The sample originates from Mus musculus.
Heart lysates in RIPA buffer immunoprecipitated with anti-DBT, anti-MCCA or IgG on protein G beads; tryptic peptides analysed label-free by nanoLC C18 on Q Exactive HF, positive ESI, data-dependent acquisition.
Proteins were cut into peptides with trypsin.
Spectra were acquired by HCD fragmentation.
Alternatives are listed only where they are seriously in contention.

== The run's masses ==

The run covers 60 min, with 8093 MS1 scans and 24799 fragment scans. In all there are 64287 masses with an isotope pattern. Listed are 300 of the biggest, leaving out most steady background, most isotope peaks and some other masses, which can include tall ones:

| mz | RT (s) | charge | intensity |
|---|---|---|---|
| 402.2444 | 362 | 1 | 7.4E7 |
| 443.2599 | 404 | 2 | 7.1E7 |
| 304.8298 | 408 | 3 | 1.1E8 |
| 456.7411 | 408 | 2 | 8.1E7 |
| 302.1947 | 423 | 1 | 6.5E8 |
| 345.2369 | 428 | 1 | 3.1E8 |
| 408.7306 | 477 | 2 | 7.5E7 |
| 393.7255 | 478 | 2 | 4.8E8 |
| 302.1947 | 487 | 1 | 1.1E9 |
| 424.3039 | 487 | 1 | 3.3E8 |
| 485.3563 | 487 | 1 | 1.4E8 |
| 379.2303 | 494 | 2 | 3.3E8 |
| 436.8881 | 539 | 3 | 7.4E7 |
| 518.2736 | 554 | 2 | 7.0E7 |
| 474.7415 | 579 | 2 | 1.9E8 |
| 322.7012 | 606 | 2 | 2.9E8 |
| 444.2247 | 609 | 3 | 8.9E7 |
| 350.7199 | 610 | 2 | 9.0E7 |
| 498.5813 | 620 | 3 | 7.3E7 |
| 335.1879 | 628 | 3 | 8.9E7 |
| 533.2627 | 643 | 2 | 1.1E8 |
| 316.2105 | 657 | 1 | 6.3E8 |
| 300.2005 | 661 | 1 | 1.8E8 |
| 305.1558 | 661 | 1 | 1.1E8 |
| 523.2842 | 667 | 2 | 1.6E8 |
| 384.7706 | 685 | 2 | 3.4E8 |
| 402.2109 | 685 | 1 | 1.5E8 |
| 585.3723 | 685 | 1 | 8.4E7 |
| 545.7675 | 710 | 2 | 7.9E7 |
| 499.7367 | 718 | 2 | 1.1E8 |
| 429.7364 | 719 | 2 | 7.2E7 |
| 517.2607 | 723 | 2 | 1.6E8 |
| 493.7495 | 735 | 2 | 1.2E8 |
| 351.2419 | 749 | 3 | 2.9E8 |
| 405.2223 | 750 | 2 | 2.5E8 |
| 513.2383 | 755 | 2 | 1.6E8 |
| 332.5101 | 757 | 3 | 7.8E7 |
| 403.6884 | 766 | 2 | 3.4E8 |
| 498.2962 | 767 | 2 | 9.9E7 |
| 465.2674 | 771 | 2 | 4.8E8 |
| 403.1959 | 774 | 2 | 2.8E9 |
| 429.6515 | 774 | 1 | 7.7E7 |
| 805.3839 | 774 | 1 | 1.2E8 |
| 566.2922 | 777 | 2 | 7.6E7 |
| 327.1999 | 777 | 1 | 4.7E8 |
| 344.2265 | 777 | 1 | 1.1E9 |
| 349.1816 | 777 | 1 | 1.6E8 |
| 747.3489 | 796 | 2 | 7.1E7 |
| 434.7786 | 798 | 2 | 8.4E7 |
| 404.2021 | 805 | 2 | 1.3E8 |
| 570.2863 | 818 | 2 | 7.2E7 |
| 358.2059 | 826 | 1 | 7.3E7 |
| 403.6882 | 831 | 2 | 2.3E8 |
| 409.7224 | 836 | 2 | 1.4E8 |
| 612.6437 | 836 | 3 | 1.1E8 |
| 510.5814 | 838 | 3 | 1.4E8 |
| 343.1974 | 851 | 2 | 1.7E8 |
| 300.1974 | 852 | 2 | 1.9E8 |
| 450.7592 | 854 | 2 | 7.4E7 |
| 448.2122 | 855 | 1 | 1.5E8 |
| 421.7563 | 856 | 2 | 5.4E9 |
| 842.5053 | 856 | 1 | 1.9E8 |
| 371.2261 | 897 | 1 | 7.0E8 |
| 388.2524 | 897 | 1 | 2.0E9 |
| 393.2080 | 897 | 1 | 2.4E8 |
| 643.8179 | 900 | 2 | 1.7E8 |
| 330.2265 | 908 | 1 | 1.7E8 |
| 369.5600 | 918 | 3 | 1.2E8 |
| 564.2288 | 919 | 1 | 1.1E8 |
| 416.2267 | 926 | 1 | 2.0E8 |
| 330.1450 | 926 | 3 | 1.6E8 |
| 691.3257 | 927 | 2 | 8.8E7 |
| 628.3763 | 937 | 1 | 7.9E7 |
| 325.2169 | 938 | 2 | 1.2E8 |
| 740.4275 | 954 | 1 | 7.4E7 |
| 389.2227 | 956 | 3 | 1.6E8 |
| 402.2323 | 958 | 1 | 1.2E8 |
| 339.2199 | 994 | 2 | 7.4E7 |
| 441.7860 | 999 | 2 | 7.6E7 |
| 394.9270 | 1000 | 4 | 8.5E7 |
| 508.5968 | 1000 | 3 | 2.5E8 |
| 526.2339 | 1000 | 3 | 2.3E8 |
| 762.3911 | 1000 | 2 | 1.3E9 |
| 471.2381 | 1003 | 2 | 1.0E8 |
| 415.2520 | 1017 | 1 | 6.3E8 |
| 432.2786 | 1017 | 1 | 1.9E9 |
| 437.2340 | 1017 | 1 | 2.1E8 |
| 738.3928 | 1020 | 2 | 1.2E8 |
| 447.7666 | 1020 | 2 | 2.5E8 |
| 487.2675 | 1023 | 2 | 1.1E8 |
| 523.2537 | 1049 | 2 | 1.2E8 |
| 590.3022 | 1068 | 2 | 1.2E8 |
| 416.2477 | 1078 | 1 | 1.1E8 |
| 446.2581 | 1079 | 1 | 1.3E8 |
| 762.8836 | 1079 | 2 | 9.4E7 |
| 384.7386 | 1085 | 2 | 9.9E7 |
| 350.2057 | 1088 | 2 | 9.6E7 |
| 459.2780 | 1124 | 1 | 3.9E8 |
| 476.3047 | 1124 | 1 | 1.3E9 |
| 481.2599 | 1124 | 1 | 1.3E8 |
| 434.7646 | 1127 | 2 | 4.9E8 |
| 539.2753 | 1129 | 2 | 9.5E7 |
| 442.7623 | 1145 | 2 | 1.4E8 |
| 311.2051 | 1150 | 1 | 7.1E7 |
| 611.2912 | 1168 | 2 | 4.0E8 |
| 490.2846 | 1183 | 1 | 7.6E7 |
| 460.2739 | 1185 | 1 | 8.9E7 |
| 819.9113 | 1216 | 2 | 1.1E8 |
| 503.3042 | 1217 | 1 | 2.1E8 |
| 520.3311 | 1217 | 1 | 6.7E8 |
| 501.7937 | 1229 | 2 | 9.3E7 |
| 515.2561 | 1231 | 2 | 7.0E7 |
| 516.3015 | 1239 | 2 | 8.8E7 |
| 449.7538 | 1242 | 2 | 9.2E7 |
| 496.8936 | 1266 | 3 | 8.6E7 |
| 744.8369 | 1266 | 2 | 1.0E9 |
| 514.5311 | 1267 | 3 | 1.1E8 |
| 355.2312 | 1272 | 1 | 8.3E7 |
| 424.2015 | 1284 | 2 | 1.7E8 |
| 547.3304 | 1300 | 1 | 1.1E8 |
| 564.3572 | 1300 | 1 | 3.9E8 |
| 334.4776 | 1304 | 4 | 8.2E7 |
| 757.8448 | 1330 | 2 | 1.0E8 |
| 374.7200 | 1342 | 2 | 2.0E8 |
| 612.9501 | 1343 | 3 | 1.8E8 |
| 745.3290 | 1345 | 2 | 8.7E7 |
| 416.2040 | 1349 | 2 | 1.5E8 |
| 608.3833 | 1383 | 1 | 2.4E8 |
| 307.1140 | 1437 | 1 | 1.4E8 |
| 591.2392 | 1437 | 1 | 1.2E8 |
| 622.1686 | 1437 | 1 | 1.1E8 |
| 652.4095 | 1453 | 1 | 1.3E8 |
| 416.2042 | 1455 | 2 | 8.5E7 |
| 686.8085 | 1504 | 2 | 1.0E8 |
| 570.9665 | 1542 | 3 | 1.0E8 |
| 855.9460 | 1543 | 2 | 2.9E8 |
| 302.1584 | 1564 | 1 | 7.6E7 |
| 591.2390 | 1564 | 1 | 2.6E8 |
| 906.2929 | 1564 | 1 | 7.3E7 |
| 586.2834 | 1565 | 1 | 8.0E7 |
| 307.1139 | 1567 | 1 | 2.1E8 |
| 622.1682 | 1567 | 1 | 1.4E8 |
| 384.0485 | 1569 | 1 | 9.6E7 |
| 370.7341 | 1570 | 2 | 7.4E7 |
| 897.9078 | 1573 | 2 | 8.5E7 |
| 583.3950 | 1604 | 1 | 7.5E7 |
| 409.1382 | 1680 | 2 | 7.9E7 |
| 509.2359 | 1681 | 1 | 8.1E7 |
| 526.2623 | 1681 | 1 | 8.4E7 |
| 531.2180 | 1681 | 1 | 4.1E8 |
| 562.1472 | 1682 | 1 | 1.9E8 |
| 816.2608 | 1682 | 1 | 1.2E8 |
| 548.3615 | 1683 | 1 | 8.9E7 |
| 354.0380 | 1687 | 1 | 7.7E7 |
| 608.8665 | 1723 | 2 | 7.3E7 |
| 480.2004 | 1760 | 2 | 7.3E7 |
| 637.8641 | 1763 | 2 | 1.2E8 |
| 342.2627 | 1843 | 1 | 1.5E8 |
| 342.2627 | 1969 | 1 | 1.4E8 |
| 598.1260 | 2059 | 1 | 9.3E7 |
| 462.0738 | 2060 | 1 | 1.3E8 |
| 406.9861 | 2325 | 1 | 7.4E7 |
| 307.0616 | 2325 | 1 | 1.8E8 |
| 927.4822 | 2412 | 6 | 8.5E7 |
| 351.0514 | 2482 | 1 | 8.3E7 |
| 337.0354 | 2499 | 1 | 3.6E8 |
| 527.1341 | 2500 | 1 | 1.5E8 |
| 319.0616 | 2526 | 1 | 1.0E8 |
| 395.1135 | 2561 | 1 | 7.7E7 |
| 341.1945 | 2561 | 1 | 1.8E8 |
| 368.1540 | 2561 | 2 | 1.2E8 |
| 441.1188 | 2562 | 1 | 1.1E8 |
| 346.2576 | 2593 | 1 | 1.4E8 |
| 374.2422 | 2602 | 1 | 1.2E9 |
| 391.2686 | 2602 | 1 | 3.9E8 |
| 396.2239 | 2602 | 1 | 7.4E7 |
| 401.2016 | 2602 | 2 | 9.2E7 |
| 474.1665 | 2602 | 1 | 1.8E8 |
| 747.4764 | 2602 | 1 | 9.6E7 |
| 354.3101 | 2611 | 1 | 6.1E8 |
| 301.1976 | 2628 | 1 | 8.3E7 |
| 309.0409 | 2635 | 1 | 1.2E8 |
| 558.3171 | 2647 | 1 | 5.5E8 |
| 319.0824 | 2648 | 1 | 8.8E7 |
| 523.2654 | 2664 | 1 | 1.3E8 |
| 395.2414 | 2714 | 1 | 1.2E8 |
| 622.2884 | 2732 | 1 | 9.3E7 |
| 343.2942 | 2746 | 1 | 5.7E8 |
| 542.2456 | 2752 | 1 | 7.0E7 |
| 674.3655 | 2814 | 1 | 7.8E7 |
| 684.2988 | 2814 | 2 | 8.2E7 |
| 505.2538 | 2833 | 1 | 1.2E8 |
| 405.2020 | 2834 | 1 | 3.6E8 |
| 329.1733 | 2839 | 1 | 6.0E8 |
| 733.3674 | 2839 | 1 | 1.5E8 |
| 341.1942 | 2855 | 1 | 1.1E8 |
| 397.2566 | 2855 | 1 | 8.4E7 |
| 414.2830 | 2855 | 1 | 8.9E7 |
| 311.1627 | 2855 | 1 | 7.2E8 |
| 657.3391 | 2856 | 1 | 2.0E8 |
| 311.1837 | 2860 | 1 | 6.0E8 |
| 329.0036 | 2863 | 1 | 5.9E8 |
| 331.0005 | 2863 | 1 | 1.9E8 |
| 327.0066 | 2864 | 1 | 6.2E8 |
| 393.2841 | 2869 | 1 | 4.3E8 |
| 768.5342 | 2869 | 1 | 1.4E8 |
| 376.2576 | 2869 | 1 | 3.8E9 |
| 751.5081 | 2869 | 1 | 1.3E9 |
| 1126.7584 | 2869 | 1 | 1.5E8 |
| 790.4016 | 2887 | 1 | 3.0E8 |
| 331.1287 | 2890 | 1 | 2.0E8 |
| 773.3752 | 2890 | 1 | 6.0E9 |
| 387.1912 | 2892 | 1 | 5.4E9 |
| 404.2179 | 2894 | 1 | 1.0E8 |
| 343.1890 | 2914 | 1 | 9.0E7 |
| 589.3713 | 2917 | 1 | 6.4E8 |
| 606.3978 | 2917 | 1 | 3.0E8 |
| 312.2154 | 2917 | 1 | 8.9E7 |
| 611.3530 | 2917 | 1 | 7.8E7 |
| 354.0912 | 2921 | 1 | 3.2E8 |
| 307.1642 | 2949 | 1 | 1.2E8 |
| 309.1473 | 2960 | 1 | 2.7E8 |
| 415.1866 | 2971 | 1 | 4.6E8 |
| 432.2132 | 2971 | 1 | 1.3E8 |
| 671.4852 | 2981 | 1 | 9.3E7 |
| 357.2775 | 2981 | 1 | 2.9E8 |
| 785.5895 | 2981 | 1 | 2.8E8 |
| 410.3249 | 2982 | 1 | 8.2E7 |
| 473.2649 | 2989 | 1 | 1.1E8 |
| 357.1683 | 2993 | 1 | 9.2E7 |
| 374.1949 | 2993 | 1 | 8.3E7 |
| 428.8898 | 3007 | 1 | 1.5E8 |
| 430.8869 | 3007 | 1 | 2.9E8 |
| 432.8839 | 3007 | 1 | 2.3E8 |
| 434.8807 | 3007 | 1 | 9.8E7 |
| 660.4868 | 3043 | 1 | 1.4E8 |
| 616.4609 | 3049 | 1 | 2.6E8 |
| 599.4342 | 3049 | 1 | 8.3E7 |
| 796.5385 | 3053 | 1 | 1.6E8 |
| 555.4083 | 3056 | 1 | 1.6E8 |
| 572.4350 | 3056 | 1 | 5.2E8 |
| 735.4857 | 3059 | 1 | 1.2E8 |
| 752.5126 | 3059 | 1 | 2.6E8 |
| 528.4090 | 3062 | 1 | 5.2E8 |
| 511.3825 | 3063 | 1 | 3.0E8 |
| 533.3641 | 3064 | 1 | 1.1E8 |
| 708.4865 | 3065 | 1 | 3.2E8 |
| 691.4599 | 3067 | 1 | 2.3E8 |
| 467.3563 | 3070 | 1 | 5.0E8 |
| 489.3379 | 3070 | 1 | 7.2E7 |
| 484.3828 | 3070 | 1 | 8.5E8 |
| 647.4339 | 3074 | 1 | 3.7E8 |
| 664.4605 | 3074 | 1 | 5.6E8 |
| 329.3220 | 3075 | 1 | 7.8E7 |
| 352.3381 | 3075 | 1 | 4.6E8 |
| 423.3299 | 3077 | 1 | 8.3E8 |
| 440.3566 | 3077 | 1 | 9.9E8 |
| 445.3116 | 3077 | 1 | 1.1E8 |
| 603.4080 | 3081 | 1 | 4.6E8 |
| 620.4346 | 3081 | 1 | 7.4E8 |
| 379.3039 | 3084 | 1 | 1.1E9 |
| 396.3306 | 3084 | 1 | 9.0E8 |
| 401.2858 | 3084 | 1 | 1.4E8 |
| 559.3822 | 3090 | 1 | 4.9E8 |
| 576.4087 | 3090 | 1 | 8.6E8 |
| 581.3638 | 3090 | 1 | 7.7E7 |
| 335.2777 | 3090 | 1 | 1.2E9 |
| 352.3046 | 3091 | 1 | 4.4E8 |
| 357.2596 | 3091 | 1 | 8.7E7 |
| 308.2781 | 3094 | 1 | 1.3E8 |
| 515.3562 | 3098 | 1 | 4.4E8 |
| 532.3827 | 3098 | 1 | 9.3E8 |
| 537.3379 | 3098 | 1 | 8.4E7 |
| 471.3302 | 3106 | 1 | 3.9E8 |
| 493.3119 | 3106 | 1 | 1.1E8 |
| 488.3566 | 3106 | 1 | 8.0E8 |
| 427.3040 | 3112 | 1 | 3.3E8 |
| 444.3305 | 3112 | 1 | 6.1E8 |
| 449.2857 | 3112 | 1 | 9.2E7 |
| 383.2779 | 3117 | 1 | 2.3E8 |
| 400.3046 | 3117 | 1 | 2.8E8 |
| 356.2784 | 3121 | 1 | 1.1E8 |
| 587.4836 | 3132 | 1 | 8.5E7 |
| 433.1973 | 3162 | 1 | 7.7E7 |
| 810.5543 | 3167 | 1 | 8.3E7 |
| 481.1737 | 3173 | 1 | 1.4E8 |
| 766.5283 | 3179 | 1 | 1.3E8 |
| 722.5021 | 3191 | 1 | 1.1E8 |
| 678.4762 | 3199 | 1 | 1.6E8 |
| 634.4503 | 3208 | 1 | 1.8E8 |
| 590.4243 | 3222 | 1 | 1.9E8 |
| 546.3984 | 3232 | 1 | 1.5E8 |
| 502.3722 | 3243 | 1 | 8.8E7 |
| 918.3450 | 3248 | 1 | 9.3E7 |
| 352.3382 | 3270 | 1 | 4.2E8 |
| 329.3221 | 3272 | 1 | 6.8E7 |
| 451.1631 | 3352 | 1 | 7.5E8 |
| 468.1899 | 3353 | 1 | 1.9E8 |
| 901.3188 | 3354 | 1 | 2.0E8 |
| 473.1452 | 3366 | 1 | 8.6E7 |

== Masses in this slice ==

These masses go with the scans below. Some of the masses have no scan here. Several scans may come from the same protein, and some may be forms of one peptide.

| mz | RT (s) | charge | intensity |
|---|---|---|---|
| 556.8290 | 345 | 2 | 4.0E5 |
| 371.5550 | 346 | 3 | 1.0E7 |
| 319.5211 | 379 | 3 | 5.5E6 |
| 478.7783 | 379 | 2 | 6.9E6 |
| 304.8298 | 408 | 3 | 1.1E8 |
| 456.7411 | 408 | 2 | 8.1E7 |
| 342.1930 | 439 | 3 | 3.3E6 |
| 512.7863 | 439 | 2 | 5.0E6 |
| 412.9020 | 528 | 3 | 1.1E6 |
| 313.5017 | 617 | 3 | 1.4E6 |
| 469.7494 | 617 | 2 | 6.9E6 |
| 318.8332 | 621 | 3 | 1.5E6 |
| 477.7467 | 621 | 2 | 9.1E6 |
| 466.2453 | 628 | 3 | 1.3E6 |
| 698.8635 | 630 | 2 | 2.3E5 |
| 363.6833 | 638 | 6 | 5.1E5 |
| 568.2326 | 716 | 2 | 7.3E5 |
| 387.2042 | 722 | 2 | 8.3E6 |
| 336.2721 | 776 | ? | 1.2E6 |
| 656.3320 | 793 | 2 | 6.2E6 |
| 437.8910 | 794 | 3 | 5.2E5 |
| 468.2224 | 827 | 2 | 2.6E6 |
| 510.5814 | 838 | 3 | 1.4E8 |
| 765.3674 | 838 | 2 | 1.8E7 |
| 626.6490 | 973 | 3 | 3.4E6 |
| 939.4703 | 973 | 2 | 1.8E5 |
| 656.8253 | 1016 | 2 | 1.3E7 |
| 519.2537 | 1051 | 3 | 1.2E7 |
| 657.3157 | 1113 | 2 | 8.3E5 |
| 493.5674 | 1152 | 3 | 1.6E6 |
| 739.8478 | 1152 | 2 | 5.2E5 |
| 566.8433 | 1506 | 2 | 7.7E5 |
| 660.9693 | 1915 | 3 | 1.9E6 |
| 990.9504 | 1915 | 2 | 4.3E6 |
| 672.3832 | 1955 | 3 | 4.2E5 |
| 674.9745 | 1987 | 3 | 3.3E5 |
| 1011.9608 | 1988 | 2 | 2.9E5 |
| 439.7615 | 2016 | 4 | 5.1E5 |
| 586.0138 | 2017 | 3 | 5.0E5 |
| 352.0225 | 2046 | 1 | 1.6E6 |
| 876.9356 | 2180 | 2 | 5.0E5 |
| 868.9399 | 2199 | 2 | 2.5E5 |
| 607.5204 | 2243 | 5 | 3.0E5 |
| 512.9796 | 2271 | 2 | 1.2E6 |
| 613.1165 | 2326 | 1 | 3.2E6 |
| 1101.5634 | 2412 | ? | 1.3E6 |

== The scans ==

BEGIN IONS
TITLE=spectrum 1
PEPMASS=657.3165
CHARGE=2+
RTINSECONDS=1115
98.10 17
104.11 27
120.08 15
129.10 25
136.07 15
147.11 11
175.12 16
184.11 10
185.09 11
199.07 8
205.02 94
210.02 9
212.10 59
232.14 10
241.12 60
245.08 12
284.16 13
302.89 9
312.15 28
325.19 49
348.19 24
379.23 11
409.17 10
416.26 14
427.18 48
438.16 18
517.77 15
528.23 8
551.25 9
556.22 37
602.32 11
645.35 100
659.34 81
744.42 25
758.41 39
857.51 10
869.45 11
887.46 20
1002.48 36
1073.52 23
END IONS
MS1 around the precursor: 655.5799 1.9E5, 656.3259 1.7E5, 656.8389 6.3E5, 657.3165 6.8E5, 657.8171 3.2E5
Candidate: VN[Deamidated]PDEVGGEALGR
ID confidence: 98%
Protein: Hemoglobin subunit beta-2 (Hbb-b2, P02089) (or a close relative)
Peak annotations: 175.12: y1, 232.14: y2, 284.16: a3, 312.15: b3, 409.17: b4-H2O, 416.26: y4, 427.18: b4, 528.23: a5, 556.22: b5, 602.32: y6, 659.34: y7, 758.41: y8, 869.45: y9-H2O, 887.46: y9, 1002.48: y10

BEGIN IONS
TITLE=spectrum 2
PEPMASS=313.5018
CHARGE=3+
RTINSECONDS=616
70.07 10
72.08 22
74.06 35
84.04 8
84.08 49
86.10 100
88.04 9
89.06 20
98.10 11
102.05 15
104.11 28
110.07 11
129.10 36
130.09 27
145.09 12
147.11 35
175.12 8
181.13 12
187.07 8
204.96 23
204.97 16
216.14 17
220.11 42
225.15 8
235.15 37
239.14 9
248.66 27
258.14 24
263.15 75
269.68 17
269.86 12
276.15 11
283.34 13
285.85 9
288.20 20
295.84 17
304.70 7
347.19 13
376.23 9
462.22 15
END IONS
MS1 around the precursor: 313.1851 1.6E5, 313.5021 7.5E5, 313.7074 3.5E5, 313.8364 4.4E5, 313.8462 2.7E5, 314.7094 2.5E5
Candidate: [Delta:H(2)C(2)]-VHLTDAEK
ID confidence: 85%
Protein: Hemoglobin subunit beta-1 (Hbb-b1, P02088) (or a close relative)
Peak annotations: 72.08: imm(V), 74.06: y1^2, 84.04: imm(E-H2O), 84.08: imm(K-NH3), 86.10: imm(L/I), 88.04: imm(D), 98.10: a1, 102.05: imm(E), 110.07: imm(H), 129.10: y1-H2O, 130.09: y1-NH3, 147.11: y1, 187.07: DA internal, 235.15: a2, 239.14: b4^2, 258.14: y2-H2O, 263.15: b2, 276.15: y2, 347.19: y3, 376.23: b3, 462.22: y4

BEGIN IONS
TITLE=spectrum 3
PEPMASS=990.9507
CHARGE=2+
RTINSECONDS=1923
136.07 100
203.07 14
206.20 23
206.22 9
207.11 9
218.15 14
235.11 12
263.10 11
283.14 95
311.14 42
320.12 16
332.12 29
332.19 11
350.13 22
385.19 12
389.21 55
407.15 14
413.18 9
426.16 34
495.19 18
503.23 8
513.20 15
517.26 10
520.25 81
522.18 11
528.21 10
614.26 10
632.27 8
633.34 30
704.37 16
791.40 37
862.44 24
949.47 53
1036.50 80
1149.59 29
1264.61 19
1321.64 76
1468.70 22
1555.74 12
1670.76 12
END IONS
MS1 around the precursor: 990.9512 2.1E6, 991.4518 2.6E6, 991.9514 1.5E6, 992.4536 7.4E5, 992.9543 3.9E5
Candidate: YFDSFGDLSSASAIMGNAK
ID confidence: 99%
Protein: Hemoglobin subunit beta-1 (Hbb-b1, P02088) (or a close relative)
Peak annotations: 136.07: imm(Y), 203.07: DS internal, 207.11: SF-CO internal, 218.15: y2, 235.11: SF internal, 263.10: FD internal, 283.14: a2, 311.14: b2, 320.12: FGD internal, 332.12: FDS-H2O internal, 332.19: y3, 350.13: FDS internal, 389.21: y4, 407.15: DSFG internal, 426.16: b3, 495.19: b4-H2O, 503.23: y5-NH3, 513.20: b4, 520.25: y5, 633.34: y6, 704.37: y7, 791.40: y8, 862.44: y9, 949.47: y10, 1036.50: y11, 1149.59: y12, 1264.61: y13, 1321.64: y14, 1468.70: y15, 1555.74: y16, 1670.76: y17

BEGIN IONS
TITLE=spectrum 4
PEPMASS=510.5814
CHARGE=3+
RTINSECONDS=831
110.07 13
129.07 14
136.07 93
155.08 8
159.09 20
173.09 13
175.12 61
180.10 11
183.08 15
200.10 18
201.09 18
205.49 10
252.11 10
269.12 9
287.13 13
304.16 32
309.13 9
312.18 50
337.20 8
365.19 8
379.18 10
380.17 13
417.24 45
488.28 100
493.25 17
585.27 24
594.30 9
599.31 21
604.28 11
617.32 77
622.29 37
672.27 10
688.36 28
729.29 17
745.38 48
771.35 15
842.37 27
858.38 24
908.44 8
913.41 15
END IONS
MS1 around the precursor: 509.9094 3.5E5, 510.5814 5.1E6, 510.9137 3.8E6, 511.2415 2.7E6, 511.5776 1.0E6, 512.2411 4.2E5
Candidate: IGGHGAEYGAEALER
ID confidence: 95%
Protein: Hemoglobin subunit alpha (Hba, P01942) (or a close relative)
Peak annotations: 110.07: imm(H), 129.07: GA internal, 136.07: imm(Y), 173.09: AE-CO internal, 175.12: y1, 183.08: AE-H2O internal, 201.09: AE internal, 252.11: GGH internal, 287.13: y2-NH3, 304.16: y2, 309.13: GGHG internal, 337.20: a4, 365.19: b4, 417.24: y3, 488.28: y4, 493.25: b6, 594.30: a7, 599.31: y5-H2O, 604.28: b7-H2O, 617.32: y5, 622.29: b7, 688.36: y6, 745.38: y7, 842.37: b9, 908.44: y8, 913.41: b10

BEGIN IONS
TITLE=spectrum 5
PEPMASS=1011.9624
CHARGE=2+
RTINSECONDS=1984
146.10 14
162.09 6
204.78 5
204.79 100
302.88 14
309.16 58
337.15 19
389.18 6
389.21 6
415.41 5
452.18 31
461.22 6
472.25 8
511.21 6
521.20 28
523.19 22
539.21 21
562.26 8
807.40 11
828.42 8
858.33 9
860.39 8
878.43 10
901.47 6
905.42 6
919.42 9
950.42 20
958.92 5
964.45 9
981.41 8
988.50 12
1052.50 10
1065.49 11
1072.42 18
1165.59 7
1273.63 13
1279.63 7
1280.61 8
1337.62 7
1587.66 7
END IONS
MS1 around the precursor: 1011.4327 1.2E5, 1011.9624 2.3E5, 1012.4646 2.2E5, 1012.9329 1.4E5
Candidate: [Delta:H(2)C(2)]-YFDSFGDLSSASAIM[Oxidation]GNAK
ID confidence: 85%
Protein: Hemoglobin subunit beta-1 (Hbb-b1, P02088) (or a close relative)
Peak annotations: 162.09: a1, 309.16: a2, 337.15: b2, 389.18: AIM[Oxidation]G internal, 389.21: y4, 452.18: b3, 472.25: y5-CH4SO, 511.21: a4, 521.20: b4-H2O, 539.21: b4, 807.40: y8, 858.33: b7, 878.43: y9, 901.47: y10-CH4SO, 988.50: y11-CH4SO, 1052.50: y11, 1165.59: y12, 1273.63: y14-CH4SO, 1280.61: y13, 1337.62: y14

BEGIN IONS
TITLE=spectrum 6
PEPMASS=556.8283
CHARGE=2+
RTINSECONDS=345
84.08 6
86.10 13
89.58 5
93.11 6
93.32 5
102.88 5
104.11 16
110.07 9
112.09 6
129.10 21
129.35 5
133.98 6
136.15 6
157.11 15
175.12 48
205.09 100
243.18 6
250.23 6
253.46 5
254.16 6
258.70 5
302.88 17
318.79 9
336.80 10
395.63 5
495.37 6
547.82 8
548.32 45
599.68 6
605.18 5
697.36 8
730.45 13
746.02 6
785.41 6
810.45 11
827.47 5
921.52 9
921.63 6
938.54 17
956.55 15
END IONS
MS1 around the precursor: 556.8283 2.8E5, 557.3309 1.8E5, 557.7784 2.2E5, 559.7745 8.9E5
Candidate: RPETAAALKR
ID confidence: 99%
Protein: Small ribosomal subunit protein bS6m (Mrps6, P58064)
Peak annotations: 84.08: imm(K-NH3), 86.10: imm(L/I), 112.09: imm(R-NH3), 157.11: y1-H2O, 175.12: y1, 254.16: b2, 547.82: prec-H2O^2, 548.32: prec-NH3^2, 697.36: b7, 730.45: y7, 810.45: b8, 921.52: b9-NH3, 938.54: b9, 956.55: y9

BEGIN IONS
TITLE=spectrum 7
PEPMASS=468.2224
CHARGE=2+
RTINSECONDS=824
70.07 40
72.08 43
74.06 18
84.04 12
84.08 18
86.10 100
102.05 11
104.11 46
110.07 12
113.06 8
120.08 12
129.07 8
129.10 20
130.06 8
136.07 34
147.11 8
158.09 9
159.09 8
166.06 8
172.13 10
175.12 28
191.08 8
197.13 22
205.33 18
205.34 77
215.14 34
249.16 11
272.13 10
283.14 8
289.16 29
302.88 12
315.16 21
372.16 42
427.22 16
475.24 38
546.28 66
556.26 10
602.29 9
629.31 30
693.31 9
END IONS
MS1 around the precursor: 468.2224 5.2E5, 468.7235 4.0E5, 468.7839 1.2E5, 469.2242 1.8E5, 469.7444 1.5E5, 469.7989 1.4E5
Candidate: ELM[Oxidation]AWNR
ID confidence: 99%
Protein: Small ribosomal subunit protein mS26 (Mrps26, Q80ZS3)
Peak annotations: 84.04: imm(E-H2O), 86.10: imm(L/I), 102.05: a1, 158.09: y1-NH3, 159.09: imm(W), 175.12: y1, 215.14: a2, 272.13: y2-NH3, 289.16: y2, 372.16: b3-H2O, 475.24: y3, 546.28: y4, 629.31: y5-CH4SO, 693.31: y5

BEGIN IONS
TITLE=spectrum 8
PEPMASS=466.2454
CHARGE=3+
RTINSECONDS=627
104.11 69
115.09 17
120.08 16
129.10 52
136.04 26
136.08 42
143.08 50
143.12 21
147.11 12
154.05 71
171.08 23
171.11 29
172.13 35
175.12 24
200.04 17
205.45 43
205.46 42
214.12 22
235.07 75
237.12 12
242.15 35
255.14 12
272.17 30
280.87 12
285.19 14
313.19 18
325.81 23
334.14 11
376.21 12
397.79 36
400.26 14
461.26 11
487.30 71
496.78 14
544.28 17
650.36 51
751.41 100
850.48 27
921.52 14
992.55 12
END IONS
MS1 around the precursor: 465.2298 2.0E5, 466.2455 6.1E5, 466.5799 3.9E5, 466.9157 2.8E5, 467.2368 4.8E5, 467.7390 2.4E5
Candidate: SM[Oxidation]VAAAVTYSKPR
ID confidence: 99%
Protein: ATP synthase F(0) complex subunit g, mitochondrial (Atp5mg, Q9CPQ8)
Peak annotations: 115.09: AA-CO internal, 136.08: imm(Y), 143.08: AA internal, 143.12: VA-CO internal, 171.08: b2-CH4SO, 171.11: VA internal, 175.12: y1, 214.12: AAA internal, 235.07: b2, 242.15: VAA internal, 255.14: y2-NH3, 272.17: y2, 313.19: SKP internal, 334.14: b3, 376.21: y6^2, 400.26: y3, 461.26: y8^2, 487.30: y4, 496.78: y9^2, 650.36: y5, 751.41: y6, 850.48: y7, 921.52: y8, 992.55: y9

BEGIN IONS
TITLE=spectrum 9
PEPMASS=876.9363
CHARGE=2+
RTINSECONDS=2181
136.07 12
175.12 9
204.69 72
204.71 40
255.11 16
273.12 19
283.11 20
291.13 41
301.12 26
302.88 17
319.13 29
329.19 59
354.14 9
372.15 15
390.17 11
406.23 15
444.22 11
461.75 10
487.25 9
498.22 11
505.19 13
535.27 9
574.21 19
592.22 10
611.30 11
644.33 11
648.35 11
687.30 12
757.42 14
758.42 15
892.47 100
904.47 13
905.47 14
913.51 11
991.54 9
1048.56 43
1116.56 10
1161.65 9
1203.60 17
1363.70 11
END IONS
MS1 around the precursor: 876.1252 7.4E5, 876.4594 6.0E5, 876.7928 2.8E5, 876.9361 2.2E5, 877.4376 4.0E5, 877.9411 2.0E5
Candidate: [Acetyl]-EFADSLGVPFLETSAK
ID confidence: 80%
Protein: Ras-related protein Rab-1B (Rab1b, Q9D1G1), if the peptide is right
Peak annotations: 291.13: a2, 301.12: b2-H2O, 319.13: b2, 372.15: b3-H2O, 390.17: b3, 406.23: y4, 487.25: PFLE internal, 505.19: b4, 535.27: y5, 574.21: b5-H2O, 592.22: b5, 648.35: y6, 687.30: b6-H2O, 892.47: y8, 991.54: y9, 1048.56: y10, 1161.65: y11, 1363.70: y13

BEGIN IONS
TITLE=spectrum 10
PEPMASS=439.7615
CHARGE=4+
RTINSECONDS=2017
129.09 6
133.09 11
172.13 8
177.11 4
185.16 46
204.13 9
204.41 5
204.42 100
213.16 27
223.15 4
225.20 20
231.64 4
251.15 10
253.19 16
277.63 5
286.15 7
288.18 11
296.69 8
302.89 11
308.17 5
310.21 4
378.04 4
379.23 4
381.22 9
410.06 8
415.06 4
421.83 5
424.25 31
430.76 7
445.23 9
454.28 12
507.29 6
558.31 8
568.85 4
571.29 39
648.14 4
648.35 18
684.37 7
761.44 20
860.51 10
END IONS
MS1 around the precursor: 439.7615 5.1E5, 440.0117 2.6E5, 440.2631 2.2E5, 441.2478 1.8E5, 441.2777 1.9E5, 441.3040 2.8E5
Candidate: [Delta:H(2)C(2)]-LLGNM[Oxidation]IVIVLGHHLGK
ID confidence: 85%
Protein: Hemoglobin subunit beta-1 (Hbb-b1, P02088) (or a close relative)
Peak annotations: 204.13: y2, 225.20: a2, 253.19: b2, 308.17: LGH internal, 310.21: b3, 381.22: y7^2, 424.25: b4, 430.76: y8^2, 445.23: LGHH internal, 454.28: y4, 507.29: b5-CH4SO, 571.29: b5, 648.35: y6, 684.37: b6, 761.44: y7, 860.51: y8

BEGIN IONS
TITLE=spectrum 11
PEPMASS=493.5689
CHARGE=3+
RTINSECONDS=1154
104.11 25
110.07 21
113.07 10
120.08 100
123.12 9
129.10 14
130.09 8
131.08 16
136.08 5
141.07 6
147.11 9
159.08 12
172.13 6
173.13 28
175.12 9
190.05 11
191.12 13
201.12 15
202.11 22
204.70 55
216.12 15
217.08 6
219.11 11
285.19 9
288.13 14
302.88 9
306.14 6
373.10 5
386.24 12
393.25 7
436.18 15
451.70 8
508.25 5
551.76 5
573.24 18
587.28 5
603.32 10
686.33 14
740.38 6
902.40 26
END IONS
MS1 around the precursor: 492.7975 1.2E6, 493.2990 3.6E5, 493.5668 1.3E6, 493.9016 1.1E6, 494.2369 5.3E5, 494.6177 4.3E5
Candidate: GTFASLSELHC[Propionamide]DK
ID confidence: 75%
Protein: Hemoglobin subunit beta-1 (Hbb-b1, P02088) (or a close relative), if the peptide is right
Peak annotations: 110.07: imm(H), 120.08: imm(F), 129.10: y1-H2O, 130.09: y1-NH3, 131.08: a2, 141.07: b2-H2O, 147.11: y1, 159.08: b2, 173.13: SL-CO internal, 191.12: FA-CO internal, 201.12: SL internal, 217.08: SE internal, 219.11: FA internal, 288.13: b3-H2O, 306.14: b3, 436.18: y3, 451.70: y7^2, 508.25: y8^2, 551.76: y9^2, 573.24: y4, 587.28: y10^2, 686.33: y5, 902.40: y7

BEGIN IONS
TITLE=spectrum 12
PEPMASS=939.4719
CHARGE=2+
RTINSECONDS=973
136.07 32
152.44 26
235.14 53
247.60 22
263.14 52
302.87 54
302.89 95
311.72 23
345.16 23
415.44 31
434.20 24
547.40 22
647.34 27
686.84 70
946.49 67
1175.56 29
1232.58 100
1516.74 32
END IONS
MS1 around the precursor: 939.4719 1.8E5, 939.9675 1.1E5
Candidate: VYVGNLGNN[Deamidated]GNKTELER
ID confidence: 85%
Protein: Serine/arginine-rich splicing factor 3 (Srsf3, P84104)
Peak annotations: 136.07: imm(Y), 235.14: a2, 263.14: b2, 647.34: y5, 946.49: y8, 1175.56: y10, 1232.58: y11, 1516.74: y14

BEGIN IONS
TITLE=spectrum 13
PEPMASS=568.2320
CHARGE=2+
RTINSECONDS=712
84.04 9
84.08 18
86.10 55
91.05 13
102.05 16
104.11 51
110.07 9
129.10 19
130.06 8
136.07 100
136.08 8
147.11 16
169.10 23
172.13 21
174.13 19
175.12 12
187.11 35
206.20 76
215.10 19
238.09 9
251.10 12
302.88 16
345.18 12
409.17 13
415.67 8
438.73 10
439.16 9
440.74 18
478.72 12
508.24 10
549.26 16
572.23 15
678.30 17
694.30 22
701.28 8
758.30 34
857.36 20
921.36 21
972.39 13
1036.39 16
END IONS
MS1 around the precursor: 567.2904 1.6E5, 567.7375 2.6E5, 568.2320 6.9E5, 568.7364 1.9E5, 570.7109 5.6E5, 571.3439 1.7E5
Candidate: VDYGEYM[Oxidation]DK
ID confidence: 99%
Protein: Single-stranded DNA-binding protein, mitochondrial (Ssbp1, Q9CYR0)
Peak annotations: 84.04: imm(E-H2O), 84.08: imm(K-NH3), 102.05: imm(E), 129.10: y1-H2O, 136.07: imm(Y), 147.11: y1, 187.11: a2, 215.10: b2, 345.18: y3-CH4SO, 409.17: y3, 508.24: y4-CH4SO, 572.23: y4, 694.30: y6-CH4SO, 701.28: y5, 758.30: y6, 857.36: y7-CH4SO, 921.36: y7, 972.39: y8-CH4SO, 1036.39: y8

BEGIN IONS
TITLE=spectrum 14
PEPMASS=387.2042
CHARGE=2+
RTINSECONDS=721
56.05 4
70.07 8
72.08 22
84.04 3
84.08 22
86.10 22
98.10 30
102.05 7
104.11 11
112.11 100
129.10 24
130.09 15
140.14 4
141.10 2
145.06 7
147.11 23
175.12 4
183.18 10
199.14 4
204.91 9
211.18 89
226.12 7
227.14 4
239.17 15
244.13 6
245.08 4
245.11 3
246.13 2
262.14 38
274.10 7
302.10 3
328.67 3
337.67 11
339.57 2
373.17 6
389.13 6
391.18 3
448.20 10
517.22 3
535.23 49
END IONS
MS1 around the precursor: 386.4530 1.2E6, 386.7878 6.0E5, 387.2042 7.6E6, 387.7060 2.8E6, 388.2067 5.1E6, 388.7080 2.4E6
Candidate: [Delta:H(2)C(2)]-VLSGEDK
ID confidence: 85%
Protein: Hemoglobin subunit alpha (Hba, P01942) (or a close relative)
Peak annotations: 72.08: imm(V), 84.04: imm(E-H2O), 84.08: imm(K-NH3), 86.10: imm(L/I), 98.10: a1, 102.05: imm(E), 129.10: y1-H2O, 130.09: y1-NH3, 145.06: SG internal, 147.11: y1, 211.18: a2, 239.17: b2, 244.13: y2-H2O, 245.08: ED internal, 245.11: y2-NH3, 262.14: y2, 274.10: SGE internal, 302.10: GED internal, 373.17: y3-H2O, 389.13: SGED internal, 391.18: y3, 448.20: y4, 517.22: y5-H2O, 535.23: y5

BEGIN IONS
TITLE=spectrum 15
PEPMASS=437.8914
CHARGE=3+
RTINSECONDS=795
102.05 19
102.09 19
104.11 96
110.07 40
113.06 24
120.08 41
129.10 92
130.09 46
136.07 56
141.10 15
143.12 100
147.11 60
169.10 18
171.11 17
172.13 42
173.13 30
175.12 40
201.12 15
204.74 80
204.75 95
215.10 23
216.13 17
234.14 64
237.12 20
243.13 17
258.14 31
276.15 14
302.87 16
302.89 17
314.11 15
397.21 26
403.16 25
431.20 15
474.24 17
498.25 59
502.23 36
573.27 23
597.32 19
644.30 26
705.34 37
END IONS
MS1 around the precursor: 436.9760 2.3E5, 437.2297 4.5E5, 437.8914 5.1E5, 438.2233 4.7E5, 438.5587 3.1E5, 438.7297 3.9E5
Candidate: APSM[Oxidation]VAAAVTYSK
ID confidence: 98%
Protein: ATP synthase F(0) complex subunit g, mitochondrial (Atp5mg, Q9CPQ8)
Peak annotations: 129.10: y1-H2O, 130.09: y1-NH3, 136.07: imm(Y), 141.10: a2, 147.11: y1, 169.10: b2, 216.13: y2-H2O, 234.14: y2, 397.21: y3, 403.16: b4, 431.20: PSM[Oxidation]V internal, 474.24: a5, 498.25: y4, 502.23: b5, 573.27: b6, 597.32: y5, 644.30: b7

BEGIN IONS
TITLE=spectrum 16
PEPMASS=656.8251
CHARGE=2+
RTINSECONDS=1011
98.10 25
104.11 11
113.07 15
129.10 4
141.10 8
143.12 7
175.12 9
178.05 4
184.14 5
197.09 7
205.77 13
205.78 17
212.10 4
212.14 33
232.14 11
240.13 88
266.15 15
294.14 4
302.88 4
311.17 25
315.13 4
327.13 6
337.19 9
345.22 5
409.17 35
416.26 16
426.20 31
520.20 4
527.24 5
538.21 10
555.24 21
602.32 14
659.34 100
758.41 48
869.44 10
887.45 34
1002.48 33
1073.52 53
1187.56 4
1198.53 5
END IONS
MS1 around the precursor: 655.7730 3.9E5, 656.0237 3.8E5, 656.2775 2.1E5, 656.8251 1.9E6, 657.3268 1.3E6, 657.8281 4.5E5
Against scan 1, the neutral mass is about 0.98 Da lighter. Shared peaks include scan 1's y1, y2, y4, y6, y7, y8, y9 and y10. Moved by the same mass: scan 1's b3 to 311.17, b4 to 426.20, b5 to 555.24.
Candidate: VNPDEVGGEALGR
ID confidence: 99%
Protein: Hemoglobin subunit beta-2 (Hbb-b2, P02089) (or a close relative)
Peak annotations: 175.12: y1, 197.09: b2-NH3, 212.10: NP internal, 232.14: y2, 294.14: b3-NH3, 311.17: b3, 315.13: GGEA internal, 327.13: NPD internal, 345.22: y3, 409.17: b4-NH3, 416.26: y4, 426.20: b4, 527.24: a5, 538.21: b5-NH3, 555.24: b5, 602.32: y6, 659.34: y7, 758.41: y8, 869.44: y9-H2O, 887.45: y9, 1002.48: y10

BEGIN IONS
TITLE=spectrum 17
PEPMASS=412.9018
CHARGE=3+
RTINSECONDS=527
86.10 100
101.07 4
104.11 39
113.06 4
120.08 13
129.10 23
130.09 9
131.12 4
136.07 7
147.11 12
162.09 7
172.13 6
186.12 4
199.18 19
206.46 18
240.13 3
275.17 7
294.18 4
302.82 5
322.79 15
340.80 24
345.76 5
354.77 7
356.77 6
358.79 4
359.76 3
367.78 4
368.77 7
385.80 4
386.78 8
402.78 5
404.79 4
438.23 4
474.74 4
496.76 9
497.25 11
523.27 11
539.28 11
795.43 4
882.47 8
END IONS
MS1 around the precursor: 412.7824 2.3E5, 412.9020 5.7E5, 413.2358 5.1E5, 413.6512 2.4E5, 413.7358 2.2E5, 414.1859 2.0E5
Candidate: IIQSAK[Carbamidomethyl]TGSFK
ID confidence: 75%
Protein: ATP synthase F(0) complex subunit g, mitochondrial (Atp5mg, Q9CPQ8), if the peptide is right
Peak annotations: 86.10: imm(L/I), 101.07: imm(Q), 120.08: imm(F), 129.10: y1-H2O, 130.09: y1-NH3, 147.11: y1, 199.18: a2, 294.18: y2, 438.23: y4, 496.76: y9-H2O^2, 497.25: y9-NH3^2, 539.28: y5, 795.43: y7, 882.47: y8

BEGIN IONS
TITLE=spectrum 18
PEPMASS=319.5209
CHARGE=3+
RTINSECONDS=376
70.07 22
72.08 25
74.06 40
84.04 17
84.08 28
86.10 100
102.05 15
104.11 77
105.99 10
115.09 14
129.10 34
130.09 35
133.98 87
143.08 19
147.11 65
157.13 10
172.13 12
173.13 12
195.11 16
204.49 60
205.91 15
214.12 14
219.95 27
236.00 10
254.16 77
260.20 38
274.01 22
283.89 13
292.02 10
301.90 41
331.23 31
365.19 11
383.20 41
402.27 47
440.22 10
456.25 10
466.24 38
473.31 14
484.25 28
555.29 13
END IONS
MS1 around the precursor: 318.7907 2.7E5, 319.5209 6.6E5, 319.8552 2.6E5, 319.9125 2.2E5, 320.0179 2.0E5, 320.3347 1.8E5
Candidate: RPETAAALK
ID confidence: 99%
Protein: Small ribosomal subunit protein bS6m (Mrps6, P58064)
Peak annotations: 70.07: imm(P), 74.06: y1^2, 84.04: imm(E-H2O), 84.08: imm(K-NH3), 86.10: imm(L/I), 102.05: imm(E), 115.09: AA-CO internal, 129.10: y1-H2O, 130.09: y1-NH3, 143.08: AA internal, 147.11: y1, 214.12: AAA internal, 254.16: b2, 260.20: y2, 331.23: y3, 365.19: b3-H2O, 383.20: b3, 402.27: y4, 456.25: a4, 466.24: b4-H2O, 473.31: y5, 484.25: b4, 555.29: b5

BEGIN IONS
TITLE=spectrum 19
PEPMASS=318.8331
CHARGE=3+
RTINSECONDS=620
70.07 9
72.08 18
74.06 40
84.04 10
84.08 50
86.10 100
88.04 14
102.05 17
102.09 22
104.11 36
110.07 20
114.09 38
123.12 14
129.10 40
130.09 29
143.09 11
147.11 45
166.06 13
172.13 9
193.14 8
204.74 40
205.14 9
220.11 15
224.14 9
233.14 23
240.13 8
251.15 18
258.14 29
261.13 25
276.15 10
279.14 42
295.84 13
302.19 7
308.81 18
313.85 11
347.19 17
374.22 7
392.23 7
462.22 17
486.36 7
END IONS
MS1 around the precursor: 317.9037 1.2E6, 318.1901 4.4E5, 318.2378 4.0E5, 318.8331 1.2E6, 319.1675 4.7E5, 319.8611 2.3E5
Compared with scan 2, the neutral mass is about 15.99 Da heavier. Recurring here: that scan's y1, y1^2, y2, y3 and y4. Shifted by that mass: scan 2's b2 to 279.14, b3 to 392.23.
Candidate: [Acetyl]-VHLTDAEK
ID confidence: 99%
Protein: Hemoglobin subunit beta-1 (Hbb-b1, P02088) (or a close relative)
Peak annotations: 72.08: imm(V), 74.06: y1^2, 84.04: imm(E-H2O), 84.08: imm(K-NH3), 86.10: imm(L/I), 88.04: imm(D), 102.05: imm(E), 110.07: imm(H), 114.09: a1, 129.10: y1-H2O, 130.09: y1-NH3, 147.11: y1, 251.15: a2, 258.14: y2-H2O, 261.13: b2-H2O, 276.15: y2, 279.14: b2, 347.19: y3, 374.22: b3-H2O, 392.23: b3, 462.22: y4

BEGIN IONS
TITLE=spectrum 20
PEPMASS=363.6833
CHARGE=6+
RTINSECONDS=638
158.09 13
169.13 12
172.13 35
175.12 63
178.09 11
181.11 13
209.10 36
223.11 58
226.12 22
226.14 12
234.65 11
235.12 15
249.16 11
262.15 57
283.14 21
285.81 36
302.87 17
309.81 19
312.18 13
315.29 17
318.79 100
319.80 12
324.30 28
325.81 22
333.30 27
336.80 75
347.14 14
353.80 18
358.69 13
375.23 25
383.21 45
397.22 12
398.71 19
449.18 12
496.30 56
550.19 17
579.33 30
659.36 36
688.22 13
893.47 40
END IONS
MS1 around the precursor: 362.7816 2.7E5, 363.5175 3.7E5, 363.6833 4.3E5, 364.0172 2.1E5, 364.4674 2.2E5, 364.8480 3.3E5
Candidate: GNKPVSYEEAHAPHYIAHR at M+1
ID confidence: 90%
Protein: Small ribosomal subunit protein uS3m (Mrps24, Q9CQV5)
Peak annotations: 158.09: y1-NH3, 175.12: y1, 283.14: b3-NH3, 312.18: y2, 383.21: y3, 397.22: b4, 398.71: y6^2, 659.36: y5, 893.47: y7

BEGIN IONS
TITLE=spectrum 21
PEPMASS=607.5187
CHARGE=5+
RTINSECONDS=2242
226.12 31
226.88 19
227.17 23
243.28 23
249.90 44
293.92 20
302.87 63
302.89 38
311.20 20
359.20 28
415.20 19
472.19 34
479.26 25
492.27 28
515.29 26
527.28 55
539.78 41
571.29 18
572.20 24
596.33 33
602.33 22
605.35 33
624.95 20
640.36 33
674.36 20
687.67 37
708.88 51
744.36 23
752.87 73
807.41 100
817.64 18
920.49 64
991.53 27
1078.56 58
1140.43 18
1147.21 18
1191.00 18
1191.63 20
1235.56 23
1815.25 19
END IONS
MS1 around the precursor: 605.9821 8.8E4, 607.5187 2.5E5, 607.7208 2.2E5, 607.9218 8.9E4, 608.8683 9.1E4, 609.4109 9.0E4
Candidate: [Acetyl]-KVADALANAAGHLDDLPGALSALSDLHAHK
ID confidence: 35%
Protein: a variant or close relative of Hemoglobin subunit alpha (Hba, P01942), if the peptide is right
Peak annotations: 226.12: PGA internal, 492.27: y4, 527.28: b5, 539.78: y10^2, 596.33: y11^2, 605.35: y5, 640.36: b6, 708.88: y14^2, 744.36: b15-NH3^2, 752.87: b15^2, 807.41: y7, 920.49: y8, 991.53: y9, 1078.56: y10, 1191.63: y11

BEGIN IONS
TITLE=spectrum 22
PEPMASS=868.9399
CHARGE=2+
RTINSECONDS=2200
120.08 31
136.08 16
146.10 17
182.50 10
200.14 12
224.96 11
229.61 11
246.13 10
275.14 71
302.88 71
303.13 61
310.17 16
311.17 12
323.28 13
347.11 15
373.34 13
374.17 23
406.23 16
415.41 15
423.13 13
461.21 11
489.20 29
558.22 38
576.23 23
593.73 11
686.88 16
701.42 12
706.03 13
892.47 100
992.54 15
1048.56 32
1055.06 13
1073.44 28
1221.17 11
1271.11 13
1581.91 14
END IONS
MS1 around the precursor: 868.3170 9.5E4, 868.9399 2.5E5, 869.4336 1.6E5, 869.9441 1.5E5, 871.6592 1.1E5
Candidate: [Delta:H(2)C(2)]-EFADSLGVPFLETSAK
ID confidence: 40%
Protein: Ras-related protein Rab-1B (Rab1b, Q9D1G1), if the peptide is right
Peak annotations: 120.08: imm(F), 200.14: y2-H2O, 275.14: a2, 303.13: b2, 374.17: b3, 406.23: y4, 489.20: b4, 558.22: b5-H2O, 576.23: b5, 892.47: y8, 1048.56: y10

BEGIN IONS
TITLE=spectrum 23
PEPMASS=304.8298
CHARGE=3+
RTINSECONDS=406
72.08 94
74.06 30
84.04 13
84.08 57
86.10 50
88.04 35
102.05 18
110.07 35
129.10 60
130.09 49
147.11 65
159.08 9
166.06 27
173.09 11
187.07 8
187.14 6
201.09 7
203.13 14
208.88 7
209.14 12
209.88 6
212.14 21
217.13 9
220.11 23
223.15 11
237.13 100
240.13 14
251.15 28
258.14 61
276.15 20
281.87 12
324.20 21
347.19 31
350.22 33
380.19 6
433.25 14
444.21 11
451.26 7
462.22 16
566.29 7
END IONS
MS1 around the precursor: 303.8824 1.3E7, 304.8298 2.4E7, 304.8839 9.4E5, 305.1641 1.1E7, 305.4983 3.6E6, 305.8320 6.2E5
Compared with scan 2, this peptide measures about 26.02 Da lighter. The peaks in common include scan 2's y1, y1^2, y2, y3 and y4. Shifted by that mass: that scan's b2 to 237.13, b3 to 350.22.
Candidate: VHLTDAEK
ID confidence: 99%
Protein: Hemoglobin subunit beta-1 (Hbb-b1, P02088) (or a close relative)
Peak annotations: 72.08: imm(V), 74.06: y1^2, 84.04: imm(E-H2O), 84.08: imm(K-NH3), 86.10: imm(L/I), 88.04: imm(D), 102.05: imm(E), 110.07: imm(H), 129.10: y1-H2O, 130.09: y1-NH3, 147.11: y1, 159.08: DA-CO internal, 173.09: AE-CO internal, 187.07: DA internal, 201.09: AE internal, 209.14: a2, 217.13: b4-H2O^2, 223.15: HL-CO internal, 237.13: b2, 251.15: HL internal, 258.14: y2-H2O, 276.15: y2, 347.19: y3, 350.22: b3, 433.25: b4-H2O, 444.21: y4-H2O, 451.26: b4, 462.22: y4, 566.29: b5

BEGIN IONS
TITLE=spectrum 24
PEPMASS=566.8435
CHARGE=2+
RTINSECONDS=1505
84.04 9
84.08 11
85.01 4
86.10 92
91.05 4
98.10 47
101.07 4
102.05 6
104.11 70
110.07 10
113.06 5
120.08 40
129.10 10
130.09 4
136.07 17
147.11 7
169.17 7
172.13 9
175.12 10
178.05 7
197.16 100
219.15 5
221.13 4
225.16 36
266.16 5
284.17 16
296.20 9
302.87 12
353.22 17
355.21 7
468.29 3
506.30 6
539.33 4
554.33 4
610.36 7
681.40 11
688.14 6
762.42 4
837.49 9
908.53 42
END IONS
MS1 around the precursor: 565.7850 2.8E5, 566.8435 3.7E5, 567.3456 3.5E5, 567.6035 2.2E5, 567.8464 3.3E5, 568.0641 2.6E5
Candidate: [Delta:H(2)C(2)]-VVAGVAAALAHK
ID confidence: 75%
Protein: a variant or close relative of Hemoglobin subunit beta-1 (Hbb-b1, P02088), if the peptide is right
Peak annotations: 84.08: imm(K-NH3), 86.10: imm(L/I), 98.10: a1, 110.07: imm(H), 129.10: y1-H2O, 130.09: y1-NH3, 147.11: y1, 197.16: a2, 225.16: b2, 266.16: y2-H2O, 284.17: y2, 296.20: b3, 353.22: b4, 355.21: y3, 468.29: y4, 539.33: y5, 610.36: y6, 681.40: y7, 837.49: y9, 908.53: y10

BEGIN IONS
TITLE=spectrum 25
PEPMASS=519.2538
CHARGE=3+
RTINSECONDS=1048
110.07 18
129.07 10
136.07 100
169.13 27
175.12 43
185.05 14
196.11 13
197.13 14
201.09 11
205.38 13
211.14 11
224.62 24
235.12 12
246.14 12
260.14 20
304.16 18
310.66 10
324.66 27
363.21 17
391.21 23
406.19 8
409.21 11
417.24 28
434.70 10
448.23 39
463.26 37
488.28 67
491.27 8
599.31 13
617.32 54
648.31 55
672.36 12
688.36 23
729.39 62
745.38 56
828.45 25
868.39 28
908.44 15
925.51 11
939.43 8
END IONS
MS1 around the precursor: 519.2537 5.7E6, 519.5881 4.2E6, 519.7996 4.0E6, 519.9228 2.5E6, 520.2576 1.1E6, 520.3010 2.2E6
Relative to scan 4, this peptide measures about 26.02 Da heavier. Shared peaks include scan 4's y1, y2, y3, y4, y5, y6, y7 and y8. Shifted by that mass: that scan's b4 to 391.21, b7 to 648.31, b9 to 868.39, b10 to 939.43.
Candidate: [Delta:H(2)C(2)]-IGGHGAEYGAEALER
ID confidence: 90%
Protein: Hemoglobin subunit alpha (Hba, P01942) (or a close relative)
Peak annotations: 110.07: imm(H), 129.07: GA internal, 136.07: imm(Y), 169.13: a2, 175.12: y1, 196.11: b4^2, 197.13: b2, 201.09: AE internal, 224.62: b5^2, 260.14: b6^2, 304.16: y2, 324.66: b7^2, 363.21: a4, 391.21: b4, 406.19: b8^2, 417.24: y3, 434.70: b9^2, 448.23: b5, 488.28: y4, 599.31: y5-H2O, 617.32: y5, 648.31: b7, 688.36: y6, 745.38: y7, 868.39: b9, 908.44: y8, 939.43: b10

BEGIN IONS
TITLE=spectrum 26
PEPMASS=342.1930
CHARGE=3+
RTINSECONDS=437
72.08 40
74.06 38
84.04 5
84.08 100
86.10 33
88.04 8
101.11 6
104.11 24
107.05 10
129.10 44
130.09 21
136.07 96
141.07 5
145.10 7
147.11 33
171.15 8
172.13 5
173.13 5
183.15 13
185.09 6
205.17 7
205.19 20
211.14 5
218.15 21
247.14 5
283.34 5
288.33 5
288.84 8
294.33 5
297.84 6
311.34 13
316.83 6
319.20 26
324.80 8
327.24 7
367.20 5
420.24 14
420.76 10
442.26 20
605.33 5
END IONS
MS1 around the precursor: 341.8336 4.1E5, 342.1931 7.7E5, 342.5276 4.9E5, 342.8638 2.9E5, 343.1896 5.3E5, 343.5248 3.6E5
Candidate: KVVDYTTAK
ID confidence: 99%
Protein: Ras-related protein Rab-1A (Rab1a, P62821)
Peak annotations: 72.08: imm(V), 74.06: y1^2, 84.08: imm(K-NH3), 88.04: imm(D), 101.11: a1, 129.10: y1-H2O, 130.09: y1-NH3, 136.07: imm(Y), 147.11: y1, 211.14: b2-NH3, 218.15: y2, 319.20: y3, 327.24: b3, 420.24: y4, 442.26: b4, 605.33: b5

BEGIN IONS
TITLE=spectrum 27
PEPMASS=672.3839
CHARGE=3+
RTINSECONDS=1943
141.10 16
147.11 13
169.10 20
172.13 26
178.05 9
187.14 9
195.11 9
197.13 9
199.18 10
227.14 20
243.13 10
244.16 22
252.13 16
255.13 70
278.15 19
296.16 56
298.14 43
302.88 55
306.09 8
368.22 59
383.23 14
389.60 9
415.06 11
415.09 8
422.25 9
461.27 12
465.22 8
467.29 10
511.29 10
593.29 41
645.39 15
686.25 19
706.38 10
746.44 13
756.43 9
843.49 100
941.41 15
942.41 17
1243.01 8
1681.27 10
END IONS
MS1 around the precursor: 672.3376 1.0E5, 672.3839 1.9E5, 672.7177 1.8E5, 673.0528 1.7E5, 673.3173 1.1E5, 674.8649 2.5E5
Candidate: [Delta:H(2)C(2)]-VELVPPTPAEIPTAIQSVK
ID confidence: 40%
Protein: ATP synthase F(0) complex subunit g, mitochondrial (Atp5mg, Q9CPQ8), if the peptide is right
Peak annotations: 147.11: y1, 227.14: a2, 255.13: b2, 278.15: PPT-H2O internal, 296.16: PPT internal, 298.14: PAE internal, 368.22: b3, 383.23: IPTA internal, 422.25: y8^2, 461.27: y4, 467.29: b4, 511.29: PTAIQ internal, 593.29: PPTPAE internal, 645.39: y6, 746.44: y7, 843.49: y8

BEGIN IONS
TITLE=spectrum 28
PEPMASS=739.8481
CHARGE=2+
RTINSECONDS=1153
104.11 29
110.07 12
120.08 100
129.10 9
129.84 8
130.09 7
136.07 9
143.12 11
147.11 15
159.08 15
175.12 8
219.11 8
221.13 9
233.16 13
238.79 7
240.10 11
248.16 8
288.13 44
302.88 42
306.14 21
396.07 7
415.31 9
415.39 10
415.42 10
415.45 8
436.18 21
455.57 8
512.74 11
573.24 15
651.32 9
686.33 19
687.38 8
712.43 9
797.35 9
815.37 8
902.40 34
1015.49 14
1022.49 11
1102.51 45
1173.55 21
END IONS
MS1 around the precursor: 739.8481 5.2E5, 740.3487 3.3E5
Candidate: no confident match

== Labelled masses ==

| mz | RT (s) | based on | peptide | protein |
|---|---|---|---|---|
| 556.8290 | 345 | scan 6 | RPETAAALKR | Mrps6 |
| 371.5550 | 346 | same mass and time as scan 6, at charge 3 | RPETAAALKR | Mrps6 |
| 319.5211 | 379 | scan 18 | RPETAAALK | Mrps6 |
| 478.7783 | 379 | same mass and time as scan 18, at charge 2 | RPETAAALK | Mrps6 |
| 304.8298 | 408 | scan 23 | VHLTDAEK | Hbb-b1 (or a close relative) |
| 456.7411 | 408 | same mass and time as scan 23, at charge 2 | VHLTDAEK | Hbb-b1 (or a close relative) |
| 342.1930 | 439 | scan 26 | KVVDYTTAK | Rab1a |
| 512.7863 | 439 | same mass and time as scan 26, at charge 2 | KVVDYTTAK | Rab1a |
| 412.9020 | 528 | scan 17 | IIQSAK[Carbamidomethyl]TGSFK (uncertain) | Atp5mg, if the peptide is right |
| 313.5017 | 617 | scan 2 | [Delta:H(2)C(2)]-VHLTDAEK | Hbb-b1 (or a close relative) |
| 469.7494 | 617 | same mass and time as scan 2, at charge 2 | [Delta:H(2)C(2)]-VHLTDAEK | Hbb-b1 (or a close relative) |
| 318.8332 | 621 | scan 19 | [Acetyl]-VHLTDAEK | Hbb-b1 (or a close relative) |
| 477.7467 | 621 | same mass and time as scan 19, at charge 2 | [Acetyl]-VHLTDAEK | Hbb-b1 (or a close relative) |
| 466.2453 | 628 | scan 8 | SM[Oxidation]VAAAVTYSKPR | Atp5mg |
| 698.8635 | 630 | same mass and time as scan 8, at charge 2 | SM[Oxidation]VAAAVTYSKPR | Atp5mg |
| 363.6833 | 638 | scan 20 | GNKPVSYEEAHAPHYIAHR at M+1 | Mrps24 |
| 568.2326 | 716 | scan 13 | VDYGEYM[Oxidation]DK | Ssbp1 |
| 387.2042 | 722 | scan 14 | [Delta:H(2)C(2)]-VLSGEDK | Hba (or a close relative) |
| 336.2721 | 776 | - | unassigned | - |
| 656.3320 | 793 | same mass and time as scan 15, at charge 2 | APSM[Oxidation]VAAAVTYSK | Atp5mg |
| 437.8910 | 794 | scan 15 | APSM[Oxidation]VAAAVTYSK | Atp5mg |
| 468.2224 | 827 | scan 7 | ELM[Oxidation]AWNR | Mrps26 |
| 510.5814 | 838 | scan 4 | IGGHGAEYGAEALER | Hba (or a close relative) |
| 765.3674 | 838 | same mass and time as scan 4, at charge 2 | IGGHGAEYGAEALER | Hba (or a close relative) |
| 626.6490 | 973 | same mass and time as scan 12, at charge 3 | VYVGNLGNN[Deamidated]GNKTELER | Srsf3 |
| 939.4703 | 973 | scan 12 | VYVGNLGNN[Deamidated]GNKTELER | Srsf3 |
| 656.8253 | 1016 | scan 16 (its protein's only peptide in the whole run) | VNPDEVGGEALGR | Hbb-b2 (or a close relative) (rests on one peptide) |
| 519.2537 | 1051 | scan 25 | [Delta:H(2)C(2)]-IGGHGAEYGAEALER | Hba (or a close relative) |
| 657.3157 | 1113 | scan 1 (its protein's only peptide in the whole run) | VN[Deamidated]PDEVGGEALGR | Hbb-b2 (or a close relative) (rests on one peptide) |
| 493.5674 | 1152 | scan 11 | GTFASLSELHC[Propionamide]DK (uncertain) | Hbb-b1 (or a close relative), if the peptide is right |
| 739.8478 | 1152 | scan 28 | unassigned | - |
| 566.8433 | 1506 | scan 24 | [Delta:H(2)C(2)]-VVAGVAAALAHK (uncertain) | a variant or close relative of Hbb-b1, if the peptide is right |
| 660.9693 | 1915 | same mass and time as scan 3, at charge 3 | YFDSFGDLSSASAIMGNAK | Hbb-b1 (or a close relative) |
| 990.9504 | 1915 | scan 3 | YFDSFGDLSSASAIMGNAK | Hbb-b1 (or a close relative) |
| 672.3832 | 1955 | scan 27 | [Delta:H(2)C(2)]-VELVPPTPAEIPTAIQSVK (only a guess) | Atp5mg, if the peptide is right |
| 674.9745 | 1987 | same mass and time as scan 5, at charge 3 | [Delta:H(2)C(2)]-YFDSFGDLSSASAIM[Oxidation]GNAK | Hbb-b1 (or a close relative) |
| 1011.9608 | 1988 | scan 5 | [Delta:H(2)C(2)]-YFDSFGDLSSASAIM[Oxidation]GNAK | Hbb-b1 (or a close relative) |
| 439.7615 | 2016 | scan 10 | [Delta:H(2)C(2)]-LLGNM[Oxidation]IVIVLGHHLGK | Hbb-b1 (or a close relative) |
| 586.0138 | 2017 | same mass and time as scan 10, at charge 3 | [Delta:H(2)C(2)]-LLGNM[Oxidation]IVIVLGHHLGK | Hbb-b1 (or a close relative) |
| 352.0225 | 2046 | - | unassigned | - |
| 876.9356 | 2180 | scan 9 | [Acetyl]-EFADSLGVPFLETSAK (uncertain) | Rab1b, if the peptide is right |
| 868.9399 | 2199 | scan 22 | [Delta:H(2)C(2)]-EFADSLGVPFLETSAK (only a guess) | Rab1b, if the peptide is right |
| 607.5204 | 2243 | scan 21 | [Acetyl]-KVADALANAAGHLDDLPGALSALSDLHAHK (only a guess) | a variant or close relative of Hba, if the peptide is right |
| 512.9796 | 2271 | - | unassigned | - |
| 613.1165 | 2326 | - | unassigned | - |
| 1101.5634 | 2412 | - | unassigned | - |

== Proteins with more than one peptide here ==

- Scans 2, 3, 5, 10, 19 and 23: 3 peptides of Hemoglobin subunit beta-1 (Hbb-b1, P02088). These scans cover residues 2-9, 42-60 and 106-121 of its 147 residues. 1 of the peptides could also come from a close relative. Scans 11 and 24 may belong here too.
- Scans 4, 14 and 25: 2 peptides of Hemoglobin subunit alpha (Hba, P01942). These scans cover residues 2-8 and 18-32 of its 142 residues. Scan 21 may belong here too.
- Scans 6 and 18: 2 peptides of Small ribosomal subunit protein bS6m (Mrps6, P58064). These scans cover residues 15-24 of its 125 residues.
- Scans 8 and 15: 2 peptides of ATP synthase F(0) complex subunit g, mitochondrial (Atp5mg, Q9CPQ8). These scans cover residues 12-26 of its 103 residues. Scans 17 and 27 may belong here too.